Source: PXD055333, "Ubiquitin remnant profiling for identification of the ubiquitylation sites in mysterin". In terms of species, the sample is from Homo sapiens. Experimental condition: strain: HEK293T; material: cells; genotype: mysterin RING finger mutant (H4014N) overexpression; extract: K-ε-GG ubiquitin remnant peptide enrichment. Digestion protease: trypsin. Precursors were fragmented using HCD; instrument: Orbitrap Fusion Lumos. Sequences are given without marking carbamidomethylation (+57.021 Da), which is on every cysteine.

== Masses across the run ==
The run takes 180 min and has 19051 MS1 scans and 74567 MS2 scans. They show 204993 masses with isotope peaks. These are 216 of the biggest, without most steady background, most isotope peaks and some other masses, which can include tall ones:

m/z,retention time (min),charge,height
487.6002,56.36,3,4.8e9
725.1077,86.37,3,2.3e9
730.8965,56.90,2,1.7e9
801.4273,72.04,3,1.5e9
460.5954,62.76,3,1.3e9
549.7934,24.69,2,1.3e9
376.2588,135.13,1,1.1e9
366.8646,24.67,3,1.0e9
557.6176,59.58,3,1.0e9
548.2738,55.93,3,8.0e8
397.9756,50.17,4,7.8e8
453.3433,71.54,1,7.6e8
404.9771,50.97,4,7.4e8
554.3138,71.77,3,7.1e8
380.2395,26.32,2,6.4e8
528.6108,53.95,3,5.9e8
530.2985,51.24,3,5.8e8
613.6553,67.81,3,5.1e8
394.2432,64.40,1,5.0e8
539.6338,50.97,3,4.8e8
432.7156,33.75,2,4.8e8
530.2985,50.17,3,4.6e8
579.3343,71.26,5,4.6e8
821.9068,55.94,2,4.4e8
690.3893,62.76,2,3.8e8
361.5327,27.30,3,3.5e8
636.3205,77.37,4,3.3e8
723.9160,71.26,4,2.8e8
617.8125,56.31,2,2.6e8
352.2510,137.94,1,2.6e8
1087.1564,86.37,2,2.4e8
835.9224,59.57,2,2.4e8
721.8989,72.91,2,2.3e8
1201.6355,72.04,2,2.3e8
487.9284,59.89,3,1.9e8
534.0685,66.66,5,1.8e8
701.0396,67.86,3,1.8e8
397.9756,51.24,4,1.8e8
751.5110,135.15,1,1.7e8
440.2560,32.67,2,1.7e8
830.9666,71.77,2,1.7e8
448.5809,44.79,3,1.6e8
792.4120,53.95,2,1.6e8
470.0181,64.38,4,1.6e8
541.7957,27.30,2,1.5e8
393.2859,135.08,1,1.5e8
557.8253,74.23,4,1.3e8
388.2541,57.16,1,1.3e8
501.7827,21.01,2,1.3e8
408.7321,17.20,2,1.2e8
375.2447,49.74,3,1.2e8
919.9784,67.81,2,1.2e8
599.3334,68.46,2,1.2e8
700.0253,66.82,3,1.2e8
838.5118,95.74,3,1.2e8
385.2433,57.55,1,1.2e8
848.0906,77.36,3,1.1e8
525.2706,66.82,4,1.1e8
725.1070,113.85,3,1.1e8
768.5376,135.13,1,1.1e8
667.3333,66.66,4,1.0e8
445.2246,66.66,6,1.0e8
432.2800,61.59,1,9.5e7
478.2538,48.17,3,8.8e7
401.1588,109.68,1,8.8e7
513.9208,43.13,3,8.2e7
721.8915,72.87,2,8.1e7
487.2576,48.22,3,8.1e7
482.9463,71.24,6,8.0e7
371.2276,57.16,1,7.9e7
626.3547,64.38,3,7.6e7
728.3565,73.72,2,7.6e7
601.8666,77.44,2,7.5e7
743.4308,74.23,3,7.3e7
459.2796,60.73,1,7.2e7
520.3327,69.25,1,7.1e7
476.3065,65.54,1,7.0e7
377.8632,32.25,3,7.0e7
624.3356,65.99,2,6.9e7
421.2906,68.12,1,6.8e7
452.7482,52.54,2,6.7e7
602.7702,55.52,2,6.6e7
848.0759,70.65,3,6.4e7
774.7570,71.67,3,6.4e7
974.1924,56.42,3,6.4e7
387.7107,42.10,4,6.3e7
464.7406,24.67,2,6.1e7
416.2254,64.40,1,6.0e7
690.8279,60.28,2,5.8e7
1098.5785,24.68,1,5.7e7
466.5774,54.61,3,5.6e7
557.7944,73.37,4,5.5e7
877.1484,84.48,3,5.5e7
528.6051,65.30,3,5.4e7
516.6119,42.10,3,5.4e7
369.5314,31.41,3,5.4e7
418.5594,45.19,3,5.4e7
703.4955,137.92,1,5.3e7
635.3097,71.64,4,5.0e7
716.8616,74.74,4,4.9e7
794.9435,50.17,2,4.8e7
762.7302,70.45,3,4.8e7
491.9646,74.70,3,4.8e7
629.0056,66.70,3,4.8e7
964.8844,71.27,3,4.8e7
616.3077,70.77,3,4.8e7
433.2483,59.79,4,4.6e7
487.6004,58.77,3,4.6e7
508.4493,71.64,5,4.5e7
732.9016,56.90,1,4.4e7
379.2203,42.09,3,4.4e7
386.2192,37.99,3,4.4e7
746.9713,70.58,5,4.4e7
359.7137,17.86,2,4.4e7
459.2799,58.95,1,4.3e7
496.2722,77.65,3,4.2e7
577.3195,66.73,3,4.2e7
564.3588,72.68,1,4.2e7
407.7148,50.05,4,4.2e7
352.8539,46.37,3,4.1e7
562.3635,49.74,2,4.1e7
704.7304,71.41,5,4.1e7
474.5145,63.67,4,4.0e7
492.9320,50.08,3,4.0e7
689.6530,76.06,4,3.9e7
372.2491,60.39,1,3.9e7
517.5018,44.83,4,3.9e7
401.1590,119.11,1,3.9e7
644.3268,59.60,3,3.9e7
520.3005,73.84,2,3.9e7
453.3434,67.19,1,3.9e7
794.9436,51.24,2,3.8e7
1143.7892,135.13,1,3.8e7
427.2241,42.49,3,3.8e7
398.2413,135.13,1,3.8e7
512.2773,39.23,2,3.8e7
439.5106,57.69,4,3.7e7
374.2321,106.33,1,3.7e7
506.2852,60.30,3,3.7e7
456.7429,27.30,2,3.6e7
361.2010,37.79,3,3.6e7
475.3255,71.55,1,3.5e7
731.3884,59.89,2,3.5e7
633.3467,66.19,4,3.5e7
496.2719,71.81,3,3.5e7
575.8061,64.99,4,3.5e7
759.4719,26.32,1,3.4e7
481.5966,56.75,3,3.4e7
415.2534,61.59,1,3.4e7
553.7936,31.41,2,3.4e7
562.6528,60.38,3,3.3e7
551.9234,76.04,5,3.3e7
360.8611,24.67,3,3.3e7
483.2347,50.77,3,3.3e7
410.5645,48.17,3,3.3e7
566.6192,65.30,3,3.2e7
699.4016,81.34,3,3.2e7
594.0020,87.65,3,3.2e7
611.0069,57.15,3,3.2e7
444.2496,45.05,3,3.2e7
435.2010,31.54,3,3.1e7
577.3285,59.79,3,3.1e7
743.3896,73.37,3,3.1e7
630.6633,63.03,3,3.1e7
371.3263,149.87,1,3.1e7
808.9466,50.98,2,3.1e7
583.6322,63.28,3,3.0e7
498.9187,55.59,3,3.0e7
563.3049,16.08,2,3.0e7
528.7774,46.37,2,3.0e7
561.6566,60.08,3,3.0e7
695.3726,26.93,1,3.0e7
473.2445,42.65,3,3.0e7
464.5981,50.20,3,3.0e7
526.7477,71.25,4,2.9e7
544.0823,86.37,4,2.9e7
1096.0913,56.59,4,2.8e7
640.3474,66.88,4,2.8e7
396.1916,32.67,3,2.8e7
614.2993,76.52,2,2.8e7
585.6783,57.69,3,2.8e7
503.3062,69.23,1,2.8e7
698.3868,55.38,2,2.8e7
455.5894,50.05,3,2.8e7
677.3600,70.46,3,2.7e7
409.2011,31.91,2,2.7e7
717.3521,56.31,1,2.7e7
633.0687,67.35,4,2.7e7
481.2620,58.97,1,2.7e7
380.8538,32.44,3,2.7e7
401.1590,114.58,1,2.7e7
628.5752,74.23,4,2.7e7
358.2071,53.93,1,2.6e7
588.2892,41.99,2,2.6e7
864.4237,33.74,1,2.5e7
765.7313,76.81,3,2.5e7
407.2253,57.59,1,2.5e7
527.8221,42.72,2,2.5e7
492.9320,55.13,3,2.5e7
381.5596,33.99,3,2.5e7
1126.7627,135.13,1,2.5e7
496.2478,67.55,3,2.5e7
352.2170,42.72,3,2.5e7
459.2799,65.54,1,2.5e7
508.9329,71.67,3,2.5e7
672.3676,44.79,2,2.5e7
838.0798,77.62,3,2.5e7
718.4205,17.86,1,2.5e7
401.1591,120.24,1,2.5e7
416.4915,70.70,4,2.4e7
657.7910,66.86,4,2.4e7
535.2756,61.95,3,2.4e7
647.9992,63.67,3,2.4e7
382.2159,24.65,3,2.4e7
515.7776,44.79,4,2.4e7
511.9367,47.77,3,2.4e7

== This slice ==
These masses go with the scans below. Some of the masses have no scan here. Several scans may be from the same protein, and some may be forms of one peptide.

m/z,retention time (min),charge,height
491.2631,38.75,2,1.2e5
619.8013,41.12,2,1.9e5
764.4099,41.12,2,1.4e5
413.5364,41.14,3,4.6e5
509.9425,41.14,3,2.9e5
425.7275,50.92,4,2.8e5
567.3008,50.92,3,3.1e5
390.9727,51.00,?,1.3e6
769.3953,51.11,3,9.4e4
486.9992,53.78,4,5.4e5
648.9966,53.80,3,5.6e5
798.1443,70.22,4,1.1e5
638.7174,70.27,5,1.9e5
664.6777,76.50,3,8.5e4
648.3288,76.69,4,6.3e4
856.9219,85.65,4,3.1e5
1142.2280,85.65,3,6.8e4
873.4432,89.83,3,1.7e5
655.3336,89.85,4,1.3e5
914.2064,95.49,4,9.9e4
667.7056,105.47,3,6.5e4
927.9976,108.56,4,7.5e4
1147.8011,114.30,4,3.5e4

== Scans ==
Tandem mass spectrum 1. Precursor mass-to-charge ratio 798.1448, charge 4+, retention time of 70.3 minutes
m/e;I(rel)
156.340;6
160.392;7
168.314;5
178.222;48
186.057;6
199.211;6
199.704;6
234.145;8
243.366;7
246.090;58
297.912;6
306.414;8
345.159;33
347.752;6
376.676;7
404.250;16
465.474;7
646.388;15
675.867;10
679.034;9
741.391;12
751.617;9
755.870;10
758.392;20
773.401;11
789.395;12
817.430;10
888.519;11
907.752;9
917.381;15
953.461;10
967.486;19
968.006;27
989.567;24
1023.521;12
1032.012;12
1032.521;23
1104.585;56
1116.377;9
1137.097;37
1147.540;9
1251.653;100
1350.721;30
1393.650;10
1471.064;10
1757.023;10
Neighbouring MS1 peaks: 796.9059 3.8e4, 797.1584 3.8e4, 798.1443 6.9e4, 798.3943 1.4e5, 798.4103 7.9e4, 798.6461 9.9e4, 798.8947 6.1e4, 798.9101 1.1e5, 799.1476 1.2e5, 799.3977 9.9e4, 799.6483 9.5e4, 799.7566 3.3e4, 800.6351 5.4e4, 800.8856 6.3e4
Peak labels: 1137.10 is y19++; 1032.52 is y17++ isotope; 758.39 is y19+++; 967.49 is y16++; 917.38 is b8; 1032.01 is y17++; 1023.52 is y17-NH3++; 773.40 is y12++
First choice: VAHSFNCTPIEGMLSHQLKQHVIDGEK(gg)
Confidence: possible
Other contenders: VAHSFNCTPIEGMLSHQLK(gg)QHVIDGEK [unlikely]
Too few site-determining ions to place the modification firmly.

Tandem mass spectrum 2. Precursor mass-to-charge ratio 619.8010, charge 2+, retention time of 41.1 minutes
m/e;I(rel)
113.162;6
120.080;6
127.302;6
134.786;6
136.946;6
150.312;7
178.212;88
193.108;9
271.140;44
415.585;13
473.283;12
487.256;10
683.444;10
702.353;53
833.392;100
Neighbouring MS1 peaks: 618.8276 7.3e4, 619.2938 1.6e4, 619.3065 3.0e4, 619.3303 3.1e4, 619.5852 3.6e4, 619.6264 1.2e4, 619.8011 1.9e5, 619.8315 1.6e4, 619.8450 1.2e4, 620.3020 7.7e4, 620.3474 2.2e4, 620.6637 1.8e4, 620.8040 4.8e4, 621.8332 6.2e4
Peak labels: 833.39 is y8; 702.35 is y7; 473.28 is y4
First choice: YK(gg)MGGDIANR
Confidence: probable

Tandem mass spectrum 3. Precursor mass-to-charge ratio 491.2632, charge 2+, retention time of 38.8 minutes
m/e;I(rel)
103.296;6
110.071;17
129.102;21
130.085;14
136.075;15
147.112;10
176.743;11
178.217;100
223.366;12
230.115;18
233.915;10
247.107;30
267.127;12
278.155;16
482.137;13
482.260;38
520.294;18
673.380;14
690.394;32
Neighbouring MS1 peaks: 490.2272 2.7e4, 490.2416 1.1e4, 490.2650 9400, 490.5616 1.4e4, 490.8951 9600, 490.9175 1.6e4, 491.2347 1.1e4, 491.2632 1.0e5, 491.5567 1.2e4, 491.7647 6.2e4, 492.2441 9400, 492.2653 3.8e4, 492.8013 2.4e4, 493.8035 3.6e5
Peak labels: 482.26 is prec-H2O++; 690.39 is y5; 129.10 is y1-H2O; 520.29 is y3; 278.16 is y2; 136.08 is imm(Y); 130.09 is y1-NH3; 673.38 is y5-NH3; 147.11 is y1
First choice: QYGLK(gg)MK
Confidence: confident

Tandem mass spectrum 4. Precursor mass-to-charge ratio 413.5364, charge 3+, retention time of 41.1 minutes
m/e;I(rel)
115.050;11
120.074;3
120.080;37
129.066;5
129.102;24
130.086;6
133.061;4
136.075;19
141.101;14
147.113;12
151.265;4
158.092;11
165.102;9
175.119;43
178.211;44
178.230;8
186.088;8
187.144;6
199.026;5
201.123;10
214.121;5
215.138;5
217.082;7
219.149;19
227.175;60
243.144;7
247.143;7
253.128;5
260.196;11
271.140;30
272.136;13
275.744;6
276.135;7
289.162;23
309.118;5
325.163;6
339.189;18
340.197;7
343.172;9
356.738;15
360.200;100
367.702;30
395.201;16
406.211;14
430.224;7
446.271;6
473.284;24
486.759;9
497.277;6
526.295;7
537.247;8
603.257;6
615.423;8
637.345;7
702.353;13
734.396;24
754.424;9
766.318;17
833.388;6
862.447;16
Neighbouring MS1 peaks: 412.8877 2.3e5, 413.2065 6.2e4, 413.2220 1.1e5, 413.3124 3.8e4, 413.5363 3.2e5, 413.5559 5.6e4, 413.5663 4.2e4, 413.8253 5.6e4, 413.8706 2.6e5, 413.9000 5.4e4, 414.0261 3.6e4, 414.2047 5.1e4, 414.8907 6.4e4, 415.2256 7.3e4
The same neutral mass as scan 2, in a different charge state and at about the same time. The peaks in common include scan 2's y4, y7 and y8.
Peak labels: 360.20 is y3; 175.12 is y1; 473.28 is y4; 289.16 is y2; 136.08 is imm(Y); 766.32 is b6; 406.21 is b2; 702.35 is y7; 272.14 is y2-NH3; 158.09 is y1-NH3; 343.17 is y3-NH3; 537.25 is b3; 833.39 is y8
First choice: YK(gg)MGGDIANR
Confidence: confident

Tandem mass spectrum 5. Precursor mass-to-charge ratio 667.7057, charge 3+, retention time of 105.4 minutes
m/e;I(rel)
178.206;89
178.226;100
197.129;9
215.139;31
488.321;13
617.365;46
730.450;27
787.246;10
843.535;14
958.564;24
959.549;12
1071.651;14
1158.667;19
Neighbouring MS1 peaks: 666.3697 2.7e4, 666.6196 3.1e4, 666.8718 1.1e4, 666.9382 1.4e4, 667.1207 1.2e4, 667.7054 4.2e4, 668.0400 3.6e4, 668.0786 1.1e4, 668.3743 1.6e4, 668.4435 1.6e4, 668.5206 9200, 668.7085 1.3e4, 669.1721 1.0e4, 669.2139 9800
Peak labels: 617.37 is y5; 215.14 is a2; 730.45 is y6; 958.56 is y8; 1158.67 is y10; 843.54 is y7; 1071.65 is y9; 488.32 is y4
First choice: EIATWK(gg)SLDLIESLLR
Confidence: probable

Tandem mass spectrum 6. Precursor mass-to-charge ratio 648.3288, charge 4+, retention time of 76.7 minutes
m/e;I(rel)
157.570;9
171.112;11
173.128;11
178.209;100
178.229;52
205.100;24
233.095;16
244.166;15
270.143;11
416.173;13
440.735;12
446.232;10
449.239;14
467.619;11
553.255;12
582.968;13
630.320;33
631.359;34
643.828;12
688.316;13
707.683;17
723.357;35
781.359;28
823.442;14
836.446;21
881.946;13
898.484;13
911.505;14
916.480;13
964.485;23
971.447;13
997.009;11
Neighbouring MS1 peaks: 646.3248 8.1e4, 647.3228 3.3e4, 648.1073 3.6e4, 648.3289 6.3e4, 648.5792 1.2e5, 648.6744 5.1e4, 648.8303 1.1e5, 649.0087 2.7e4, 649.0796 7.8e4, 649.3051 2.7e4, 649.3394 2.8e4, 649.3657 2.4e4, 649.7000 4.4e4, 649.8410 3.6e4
Peak labels: 631.36 is b5; 781.36 is y13++; 898.48 is b8-H2O; 916.48 is b8; 688.32 is y11++; 643.83 is prec-H2O++++
First choice: K(gg)GIAFPTSISVNNCVCHFSPLK
Confidence: possible

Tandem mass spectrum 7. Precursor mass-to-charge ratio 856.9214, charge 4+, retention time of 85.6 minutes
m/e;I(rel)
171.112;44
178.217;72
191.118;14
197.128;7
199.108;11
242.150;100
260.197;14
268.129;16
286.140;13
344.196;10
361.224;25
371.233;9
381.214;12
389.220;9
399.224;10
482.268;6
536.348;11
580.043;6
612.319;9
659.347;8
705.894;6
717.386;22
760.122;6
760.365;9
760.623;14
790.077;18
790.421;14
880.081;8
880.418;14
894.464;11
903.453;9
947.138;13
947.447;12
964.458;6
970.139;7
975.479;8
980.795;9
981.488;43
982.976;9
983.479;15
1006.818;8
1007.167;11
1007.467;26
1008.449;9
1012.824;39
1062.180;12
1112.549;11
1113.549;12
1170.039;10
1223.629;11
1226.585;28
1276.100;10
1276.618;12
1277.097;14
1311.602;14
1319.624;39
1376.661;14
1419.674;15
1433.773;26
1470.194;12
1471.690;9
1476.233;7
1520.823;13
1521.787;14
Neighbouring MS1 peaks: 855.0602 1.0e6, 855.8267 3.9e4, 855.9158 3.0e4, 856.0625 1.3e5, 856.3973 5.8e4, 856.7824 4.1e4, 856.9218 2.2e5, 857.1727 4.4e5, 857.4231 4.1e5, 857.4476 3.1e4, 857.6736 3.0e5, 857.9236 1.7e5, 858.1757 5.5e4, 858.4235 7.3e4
Peak labels: 242.15 is b3; 171.11 is b2; 981.49 is y8; 1319.62 is y21++; 1012.82 is y25+++; 1226.59 is y19++; 1433.77 is y11; 361.22 is a4; 717.39 is y11++; 268.13 is internal PTS-H2O; 983.48 is y15++ isotope; 1419.67 is y23++; 880.42 is y21+++ isotope; 260.20 is y2; 1520.82 is y12; 286.14 is internal PTS; 381.21 is y6-H2O++; 1470.19 is y24++; 199.11 is internal PT; 536.35 is y4; 894.46 is y7; 1112.55 is y17++; 1223.63 is y9; 399.22 is internal PTSI; 1276.10 is y20++; 982.98 is y15++; 389.22 is b4; 612.32 is y9++; 880.08 is y21+++; 964.46 is y8-NH3
First choice: GIAFPTSISVNNCVCHFSPLK(gg)SDQDYILK
Confidence: confident

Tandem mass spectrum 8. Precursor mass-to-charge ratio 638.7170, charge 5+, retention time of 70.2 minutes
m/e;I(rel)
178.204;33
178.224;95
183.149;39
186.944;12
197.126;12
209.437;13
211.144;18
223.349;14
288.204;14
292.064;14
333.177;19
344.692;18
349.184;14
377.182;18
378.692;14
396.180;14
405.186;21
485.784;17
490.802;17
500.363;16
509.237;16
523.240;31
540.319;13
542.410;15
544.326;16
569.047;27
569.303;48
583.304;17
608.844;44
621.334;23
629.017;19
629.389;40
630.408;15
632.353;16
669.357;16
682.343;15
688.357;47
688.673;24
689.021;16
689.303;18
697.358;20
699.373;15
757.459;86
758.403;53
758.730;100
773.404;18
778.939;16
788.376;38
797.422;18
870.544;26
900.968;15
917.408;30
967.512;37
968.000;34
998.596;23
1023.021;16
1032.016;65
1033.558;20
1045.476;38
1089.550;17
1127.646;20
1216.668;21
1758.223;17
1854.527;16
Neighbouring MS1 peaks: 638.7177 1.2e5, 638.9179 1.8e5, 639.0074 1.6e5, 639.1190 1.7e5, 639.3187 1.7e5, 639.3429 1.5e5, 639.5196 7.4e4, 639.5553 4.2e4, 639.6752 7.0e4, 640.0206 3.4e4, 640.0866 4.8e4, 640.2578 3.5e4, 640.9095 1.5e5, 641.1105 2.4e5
Peak labels: 1032.02 is y17++; 758.40 is y19+++; 688.36 is y17+++; 967.51 is y16++; 917.41 is b8; 333.18 is y3; 797.42 is y7; 773.40 is y12++; 1023.02 is y17-H2O++; 632.35 is y10-NH3++
First choice: VAHSFNCTPIEGMLSHQLK(gg)QHVIDGEK
Confidence: possible

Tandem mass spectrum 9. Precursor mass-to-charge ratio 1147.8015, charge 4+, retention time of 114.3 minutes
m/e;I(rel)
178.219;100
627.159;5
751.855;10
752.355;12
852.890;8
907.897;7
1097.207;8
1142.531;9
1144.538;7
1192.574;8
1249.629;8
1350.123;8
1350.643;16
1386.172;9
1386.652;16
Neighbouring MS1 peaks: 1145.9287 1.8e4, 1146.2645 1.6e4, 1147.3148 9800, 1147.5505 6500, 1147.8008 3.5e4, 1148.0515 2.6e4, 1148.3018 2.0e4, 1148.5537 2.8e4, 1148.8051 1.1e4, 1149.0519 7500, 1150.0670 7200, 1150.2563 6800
Peak labels: 1386.65 is y10; 1350.64 is y20++; 1142.53 is y8
First choice: AEPLETFPFDQSKERLSMYLMK(gg)ADLM(ox)PFLYWNM(ox)MLR
Confidence: unlikely
Other contenders: AEPLETFPFDQSKERLSMYLMK(gg)ADLM(ox)PFLYWNMM(ox)LR [unlikely]; AEPLETFPFDQSKERLSM(ox)YLMK(gg)ADLMPFLYWNM(ox)MLR [unlikely]; AEPLETFPFDQSKERLSM(ox)YLMK(gg)ADLMPFLYWNMM(ox)LR [unlikely]
Too few site-determining ions to place the modification firmly.

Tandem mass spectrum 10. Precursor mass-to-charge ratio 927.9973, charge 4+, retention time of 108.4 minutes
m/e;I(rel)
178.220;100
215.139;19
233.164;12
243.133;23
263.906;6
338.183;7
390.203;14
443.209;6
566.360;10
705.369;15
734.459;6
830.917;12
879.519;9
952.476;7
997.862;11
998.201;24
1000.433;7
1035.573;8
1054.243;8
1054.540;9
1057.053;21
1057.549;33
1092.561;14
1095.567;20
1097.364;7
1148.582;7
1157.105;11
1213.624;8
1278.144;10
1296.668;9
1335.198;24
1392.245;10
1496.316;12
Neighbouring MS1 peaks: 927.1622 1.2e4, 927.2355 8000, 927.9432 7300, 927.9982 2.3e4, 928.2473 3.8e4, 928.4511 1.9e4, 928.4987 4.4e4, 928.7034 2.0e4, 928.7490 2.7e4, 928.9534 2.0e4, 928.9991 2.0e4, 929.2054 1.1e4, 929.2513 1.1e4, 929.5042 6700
Peak labels: 1057.55 is y17++ isotope; 998.20 is y25+++ isotope; 243.13 is b2; 1057.05 is y17++; 215.14 is a2; 1092.56 is y18++; 390.20 is b3; 830.92 is y14++; 1496.32 is y25++; 997.86 is y25+++; 1157.11 is y19++; 1278.14 is y21++; 1392.25 is b24-H2O++; 1213.62 is y20++; 1148.58 is y19-NH3++
First choice: EIFLSQPILLELEAPLK(gg)ICGDIHGQYTDLLR
Confidence: probable

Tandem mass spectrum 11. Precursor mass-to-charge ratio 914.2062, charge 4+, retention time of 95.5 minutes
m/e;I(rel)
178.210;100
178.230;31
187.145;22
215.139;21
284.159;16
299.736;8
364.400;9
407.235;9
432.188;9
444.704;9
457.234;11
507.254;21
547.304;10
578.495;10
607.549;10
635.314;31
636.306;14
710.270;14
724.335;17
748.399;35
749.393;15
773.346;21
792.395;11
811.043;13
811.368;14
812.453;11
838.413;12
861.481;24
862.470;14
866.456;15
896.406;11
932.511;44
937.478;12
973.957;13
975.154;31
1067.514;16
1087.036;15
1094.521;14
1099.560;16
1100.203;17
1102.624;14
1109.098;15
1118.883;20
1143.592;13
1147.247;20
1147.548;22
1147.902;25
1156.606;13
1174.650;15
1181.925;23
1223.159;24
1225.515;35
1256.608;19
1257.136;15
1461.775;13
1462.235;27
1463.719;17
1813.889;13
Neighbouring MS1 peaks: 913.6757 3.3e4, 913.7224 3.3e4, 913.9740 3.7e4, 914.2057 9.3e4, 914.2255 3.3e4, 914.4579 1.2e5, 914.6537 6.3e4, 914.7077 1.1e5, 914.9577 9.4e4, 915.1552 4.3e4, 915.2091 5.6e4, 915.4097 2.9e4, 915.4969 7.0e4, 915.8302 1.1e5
Peak labels: 932.51 is y9; 748.40 is y7; 635.31 is y6; 861.48 is y8; 187.15 is a2; 507.25 is y5; 215.14 is b2; 1147.25 is y30+++; 284.16 is b3-H2O; 1174.65 is y10
First choice: ITSGPFEPDLYKSEMEVQDAELK(gg)ALLQSSASR
Confidence: possible

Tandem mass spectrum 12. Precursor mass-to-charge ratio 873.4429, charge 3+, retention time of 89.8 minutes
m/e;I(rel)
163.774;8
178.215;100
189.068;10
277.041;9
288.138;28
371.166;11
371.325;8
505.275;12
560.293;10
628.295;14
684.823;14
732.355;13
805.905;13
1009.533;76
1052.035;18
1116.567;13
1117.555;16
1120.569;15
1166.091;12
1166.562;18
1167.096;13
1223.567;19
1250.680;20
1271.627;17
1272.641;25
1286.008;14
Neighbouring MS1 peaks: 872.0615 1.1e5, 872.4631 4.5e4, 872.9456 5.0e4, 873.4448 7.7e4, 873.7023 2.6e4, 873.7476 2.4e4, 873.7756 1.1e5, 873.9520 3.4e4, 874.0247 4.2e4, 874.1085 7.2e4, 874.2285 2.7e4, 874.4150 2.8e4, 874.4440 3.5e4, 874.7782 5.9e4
Peak labels: 1009.53 is y8; 288.14 is b3; 1250.68 is y10; 1052.04 is y16++; 1120.57 is y9-NH3; 684.82 is b11++; 1116.57 is y17++; 732.36 is b12-H2O++; 1166.09 is y18++; 505.28 is y8++; 560.29 is y9-H2O++; 189.07 is b2
First choice: MGVVECAK(gg)HELLQPFNVLYEK
Confidence: probable

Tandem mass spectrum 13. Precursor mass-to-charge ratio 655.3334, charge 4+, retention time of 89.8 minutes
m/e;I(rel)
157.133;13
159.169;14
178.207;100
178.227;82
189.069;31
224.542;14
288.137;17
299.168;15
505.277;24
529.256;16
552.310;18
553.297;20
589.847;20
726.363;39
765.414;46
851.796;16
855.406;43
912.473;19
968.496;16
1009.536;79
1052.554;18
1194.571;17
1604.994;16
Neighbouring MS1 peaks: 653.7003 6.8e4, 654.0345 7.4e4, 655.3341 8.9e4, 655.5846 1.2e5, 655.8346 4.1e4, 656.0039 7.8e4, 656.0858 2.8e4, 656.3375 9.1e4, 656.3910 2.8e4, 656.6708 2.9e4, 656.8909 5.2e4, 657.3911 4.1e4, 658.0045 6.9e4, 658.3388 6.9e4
The same neutral mass as scan 12, at another charge and at about the same time. Shared peaks include that scan's b2, b3, y8 and y8++.
Peak labels: 1009.54 is y8; 765.41 is y6; 189.07 is b2; 505.28 is y8++; 912.47 is y7; 552.31 is y4; 288.14 is b3
First choice: MGVVECAK(gg)HELLQPFNVLYEK
Confidence: probable

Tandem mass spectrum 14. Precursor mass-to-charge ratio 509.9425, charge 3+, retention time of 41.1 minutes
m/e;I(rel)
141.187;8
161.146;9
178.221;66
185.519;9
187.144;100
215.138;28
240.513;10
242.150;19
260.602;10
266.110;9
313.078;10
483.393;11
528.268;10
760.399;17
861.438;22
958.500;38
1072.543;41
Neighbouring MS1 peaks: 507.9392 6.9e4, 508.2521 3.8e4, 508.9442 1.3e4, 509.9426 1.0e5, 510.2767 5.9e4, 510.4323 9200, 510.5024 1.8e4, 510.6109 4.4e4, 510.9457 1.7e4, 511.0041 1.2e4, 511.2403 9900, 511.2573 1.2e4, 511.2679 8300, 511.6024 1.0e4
Peak labels: 187.14 is a2; 1072.54 is y8; 958.50 is y7; 215.14 is b2; 242.15 is internal IQ; 760.40 is y5; 528.27 is y8-NH3++
First choice: TIIQNPTDQQK(gg)K
Confidence: probable

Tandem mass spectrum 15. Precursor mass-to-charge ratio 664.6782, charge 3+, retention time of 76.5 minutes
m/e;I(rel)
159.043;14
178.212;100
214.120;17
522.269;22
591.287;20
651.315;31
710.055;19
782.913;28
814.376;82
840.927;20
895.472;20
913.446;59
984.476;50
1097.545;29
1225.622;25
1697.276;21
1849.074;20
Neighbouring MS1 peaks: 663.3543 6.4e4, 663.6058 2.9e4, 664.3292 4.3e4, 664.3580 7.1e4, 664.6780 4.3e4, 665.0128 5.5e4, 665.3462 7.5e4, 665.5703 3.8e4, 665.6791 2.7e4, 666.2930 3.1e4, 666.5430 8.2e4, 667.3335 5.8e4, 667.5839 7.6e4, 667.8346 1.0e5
Peak labels: 814.38 is y6; 913.45 is y7; 984.48 is y8; 651.32 is y5; 1097.55 is y9; 782.91 is y12++; 1225.62 is y10; 522.27 is y4; 895.47 is b8; 214.12 is b3
First choice: VGGVDPK(gg)QLAVYEEFAR
Confidence: confident

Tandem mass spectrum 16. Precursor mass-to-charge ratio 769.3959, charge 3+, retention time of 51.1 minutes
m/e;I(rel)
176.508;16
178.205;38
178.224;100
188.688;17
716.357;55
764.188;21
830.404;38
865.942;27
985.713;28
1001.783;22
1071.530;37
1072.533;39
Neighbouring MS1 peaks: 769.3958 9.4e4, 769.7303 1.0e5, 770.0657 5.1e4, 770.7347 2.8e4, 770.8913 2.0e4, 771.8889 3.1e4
Peak labels: 716.36 is y6; 1072.53 is y9 isotope; 830.40 is y7; 1071.53 is y9
First choice: QHVIDGEK(gg)TIIQNPTDQQK
Confidence: possible

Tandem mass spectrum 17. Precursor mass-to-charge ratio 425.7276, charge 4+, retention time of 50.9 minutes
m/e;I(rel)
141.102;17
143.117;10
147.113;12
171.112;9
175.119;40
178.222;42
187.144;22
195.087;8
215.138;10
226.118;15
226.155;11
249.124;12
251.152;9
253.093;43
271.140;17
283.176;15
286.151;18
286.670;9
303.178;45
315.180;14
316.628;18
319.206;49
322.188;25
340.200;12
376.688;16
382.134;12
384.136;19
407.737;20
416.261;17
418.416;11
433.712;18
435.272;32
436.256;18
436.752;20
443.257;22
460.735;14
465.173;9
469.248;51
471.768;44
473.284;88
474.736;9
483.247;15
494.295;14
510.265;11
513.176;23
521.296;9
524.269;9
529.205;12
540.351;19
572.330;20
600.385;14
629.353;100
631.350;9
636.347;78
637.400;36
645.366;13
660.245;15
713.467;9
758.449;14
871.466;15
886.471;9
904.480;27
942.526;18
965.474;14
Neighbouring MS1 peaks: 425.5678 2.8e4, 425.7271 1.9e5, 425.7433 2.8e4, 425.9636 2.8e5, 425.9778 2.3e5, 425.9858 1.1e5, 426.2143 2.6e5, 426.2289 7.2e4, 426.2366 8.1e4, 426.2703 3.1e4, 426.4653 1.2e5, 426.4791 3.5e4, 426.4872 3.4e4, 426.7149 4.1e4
Peak labels: 473.28 is y4; 636.35 is y5; 303.18 is y2; 175.12 is y1; 286.15 is y2-NH3; 433.71 is b7++; 416.26 is y3; 376.69 is b6++; 483.25 is b8++; 965.47 is b8; 474.74 is b8-NH3++; 524.27 is b9-NH3++
First choice: DSK(gg)GLHNVVYGIQR
Confidence: confident

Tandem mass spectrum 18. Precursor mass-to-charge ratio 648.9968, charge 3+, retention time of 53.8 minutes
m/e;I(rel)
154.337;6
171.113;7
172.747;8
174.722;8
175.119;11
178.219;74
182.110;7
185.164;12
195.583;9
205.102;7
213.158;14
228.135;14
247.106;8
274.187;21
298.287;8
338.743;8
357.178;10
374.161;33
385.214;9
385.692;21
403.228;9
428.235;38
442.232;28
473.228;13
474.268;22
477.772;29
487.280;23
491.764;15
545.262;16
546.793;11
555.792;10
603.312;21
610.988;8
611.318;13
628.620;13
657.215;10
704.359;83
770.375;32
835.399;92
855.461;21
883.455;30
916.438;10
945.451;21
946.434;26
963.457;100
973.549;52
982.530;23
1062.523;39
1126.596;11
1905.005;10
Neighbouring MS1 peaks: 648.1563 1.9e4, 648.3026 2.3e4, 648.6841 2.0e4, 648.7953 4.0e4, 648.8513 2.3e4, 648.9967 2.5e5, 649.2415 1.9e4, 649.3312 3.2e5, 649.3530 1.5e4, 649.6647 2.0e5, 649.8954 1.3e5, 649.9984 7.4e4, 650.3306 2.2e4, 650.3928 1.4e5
Peak labels: 963.46 is y8; 835.40 is y7; 704.36 is y6; 1062.52 is y9; 374.16 is b3; 770.38 is b6; 883.46 is b7; 442.23 is b7++; 946.43 is y8-NH3; 982.53 is b8; 474.27 is y4; 603.31 is y5; 945.45 is y8-H2O; 385.69 is b6++; 855.46 is y14-H2O++; 274.19 is y2; 491.76 is b8++; 228.14 is internal VQ; 473.23 is y8-H2O++; 546.79 is b9-H2O++; 175.12 is y1; 555.79 is b9++; 403.23 is y3; 385.21 is y3-H2O
First choice: GCRPGK(gg)IVQMTEAEVR
Confidence: confident

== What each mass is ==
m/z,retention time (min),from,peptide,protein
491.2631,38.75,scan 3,QYGLK(gg)MK,PA2G4
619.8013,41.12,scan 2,YK(gg)MGGDIANR,PA2G4
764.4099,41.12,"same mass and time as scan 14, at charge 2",TIIQNPTDQQK(gg)K,PA2G4
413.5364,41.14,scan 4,YK(gg)MGGDIANR,PA2G4
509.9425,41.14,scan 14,TIIQNPTDQQK(gg)K,PA2G4
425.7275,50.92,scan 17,DSK(gg)GLHNVVYGIQR,CNOT1
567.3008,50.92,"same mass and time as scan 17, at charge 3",DSK(gg)GLHNVVYGIQR,CNOT1
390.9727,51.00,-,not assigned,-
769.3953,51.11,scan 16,QHVIDGEK(gg)TIIQNPTDQQK (uncertain),"PA2G4, if the peptide is right"
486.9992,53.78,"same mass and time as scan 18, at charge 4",GCRPGK(gg)IVQMTEAEVR,PPP1CB
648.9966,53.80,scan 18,GCRPGK(gg)IVQMTEAEVR,PPP1CB
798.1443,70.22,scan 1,VAHSFNCTPIEGMLSHQLKQHVIDGEK(gg) (uncertain),"PA2G4, if the peptide is right"
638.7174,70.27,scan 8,VAHSFNCTPIEGMLSHQLK(gg)QHVIDGEK (uncertain),"PA2G4, if the peptide is right"
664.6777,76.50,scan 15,VGGVDPK(gg)QLAVYEEFAR,CNOT1
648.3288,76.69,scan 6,K(gg)GIAFPTSISVNNCVCHFSPLK (uncertain),"PA2G4, if the peptide is right"
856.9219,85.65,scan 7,GIAFPTSISVNNCVCHFSPLK(gg)SDQDYILK,PA2G4
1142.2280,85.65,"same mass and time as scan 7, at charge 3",GIAFPTSISVNNCVCHFSPLK(gg)SDQDYILK,PA2G4
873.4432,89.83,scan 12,MGVVECAK(gg)HELLQPFNVLYEK,PA2G4
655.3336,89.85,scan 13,MGVVECAK(gg)HELLQPFNVLYEK,PA2G4
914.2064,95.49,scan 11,ITSGPFEPDLYKSEMEVQDAELK(gg)ALLQSSASR (uncertain),"PA2G4, if the peptide is right"
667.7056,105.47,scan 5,EIATWK(gg)SLDLIESLLR,CNOT1
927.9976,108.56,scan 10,EIFLSQPILLELEAPLK(gg)ICGDIHGQYTDLLR,PPP1CB
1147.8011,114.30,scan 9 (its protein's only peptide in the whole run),AEPLETFPFDQSKERLSMYLMK(gg)ADLM(ox)PFLYWNM(ox)MLR (only a guess),"SQOR, if the peptide is right (rests on one peptide)"

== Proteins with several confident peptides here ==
- Scans 2, 3, 4, 7, 12, 13 and 14: 5 peptides of Proliferation-associated protein 2G4 (PA2G4, Q9UQ80). These scans cover residues 21-30, 73-101, 200-211, 254-260 and 291-311 of its 394 residues. Scans 1, 6, 8, 11 and 16 may belong here too.
- Scans 5, 15 and 17: 3 peptides of CCR4-NOT transcription complex subunit 1 (CNOT1, A5YKK6). These scans cover residues 370-383, 444-459 and 1561-1577 of its 2376 residues.
- Scans 10 and 18: 2 peptides of Serine/threonine-protein phosphatase PP1-beta catalytic subunit (PPP1CB, P62140). These scans cover residues 20-35 and 43-73 of its 327 residues.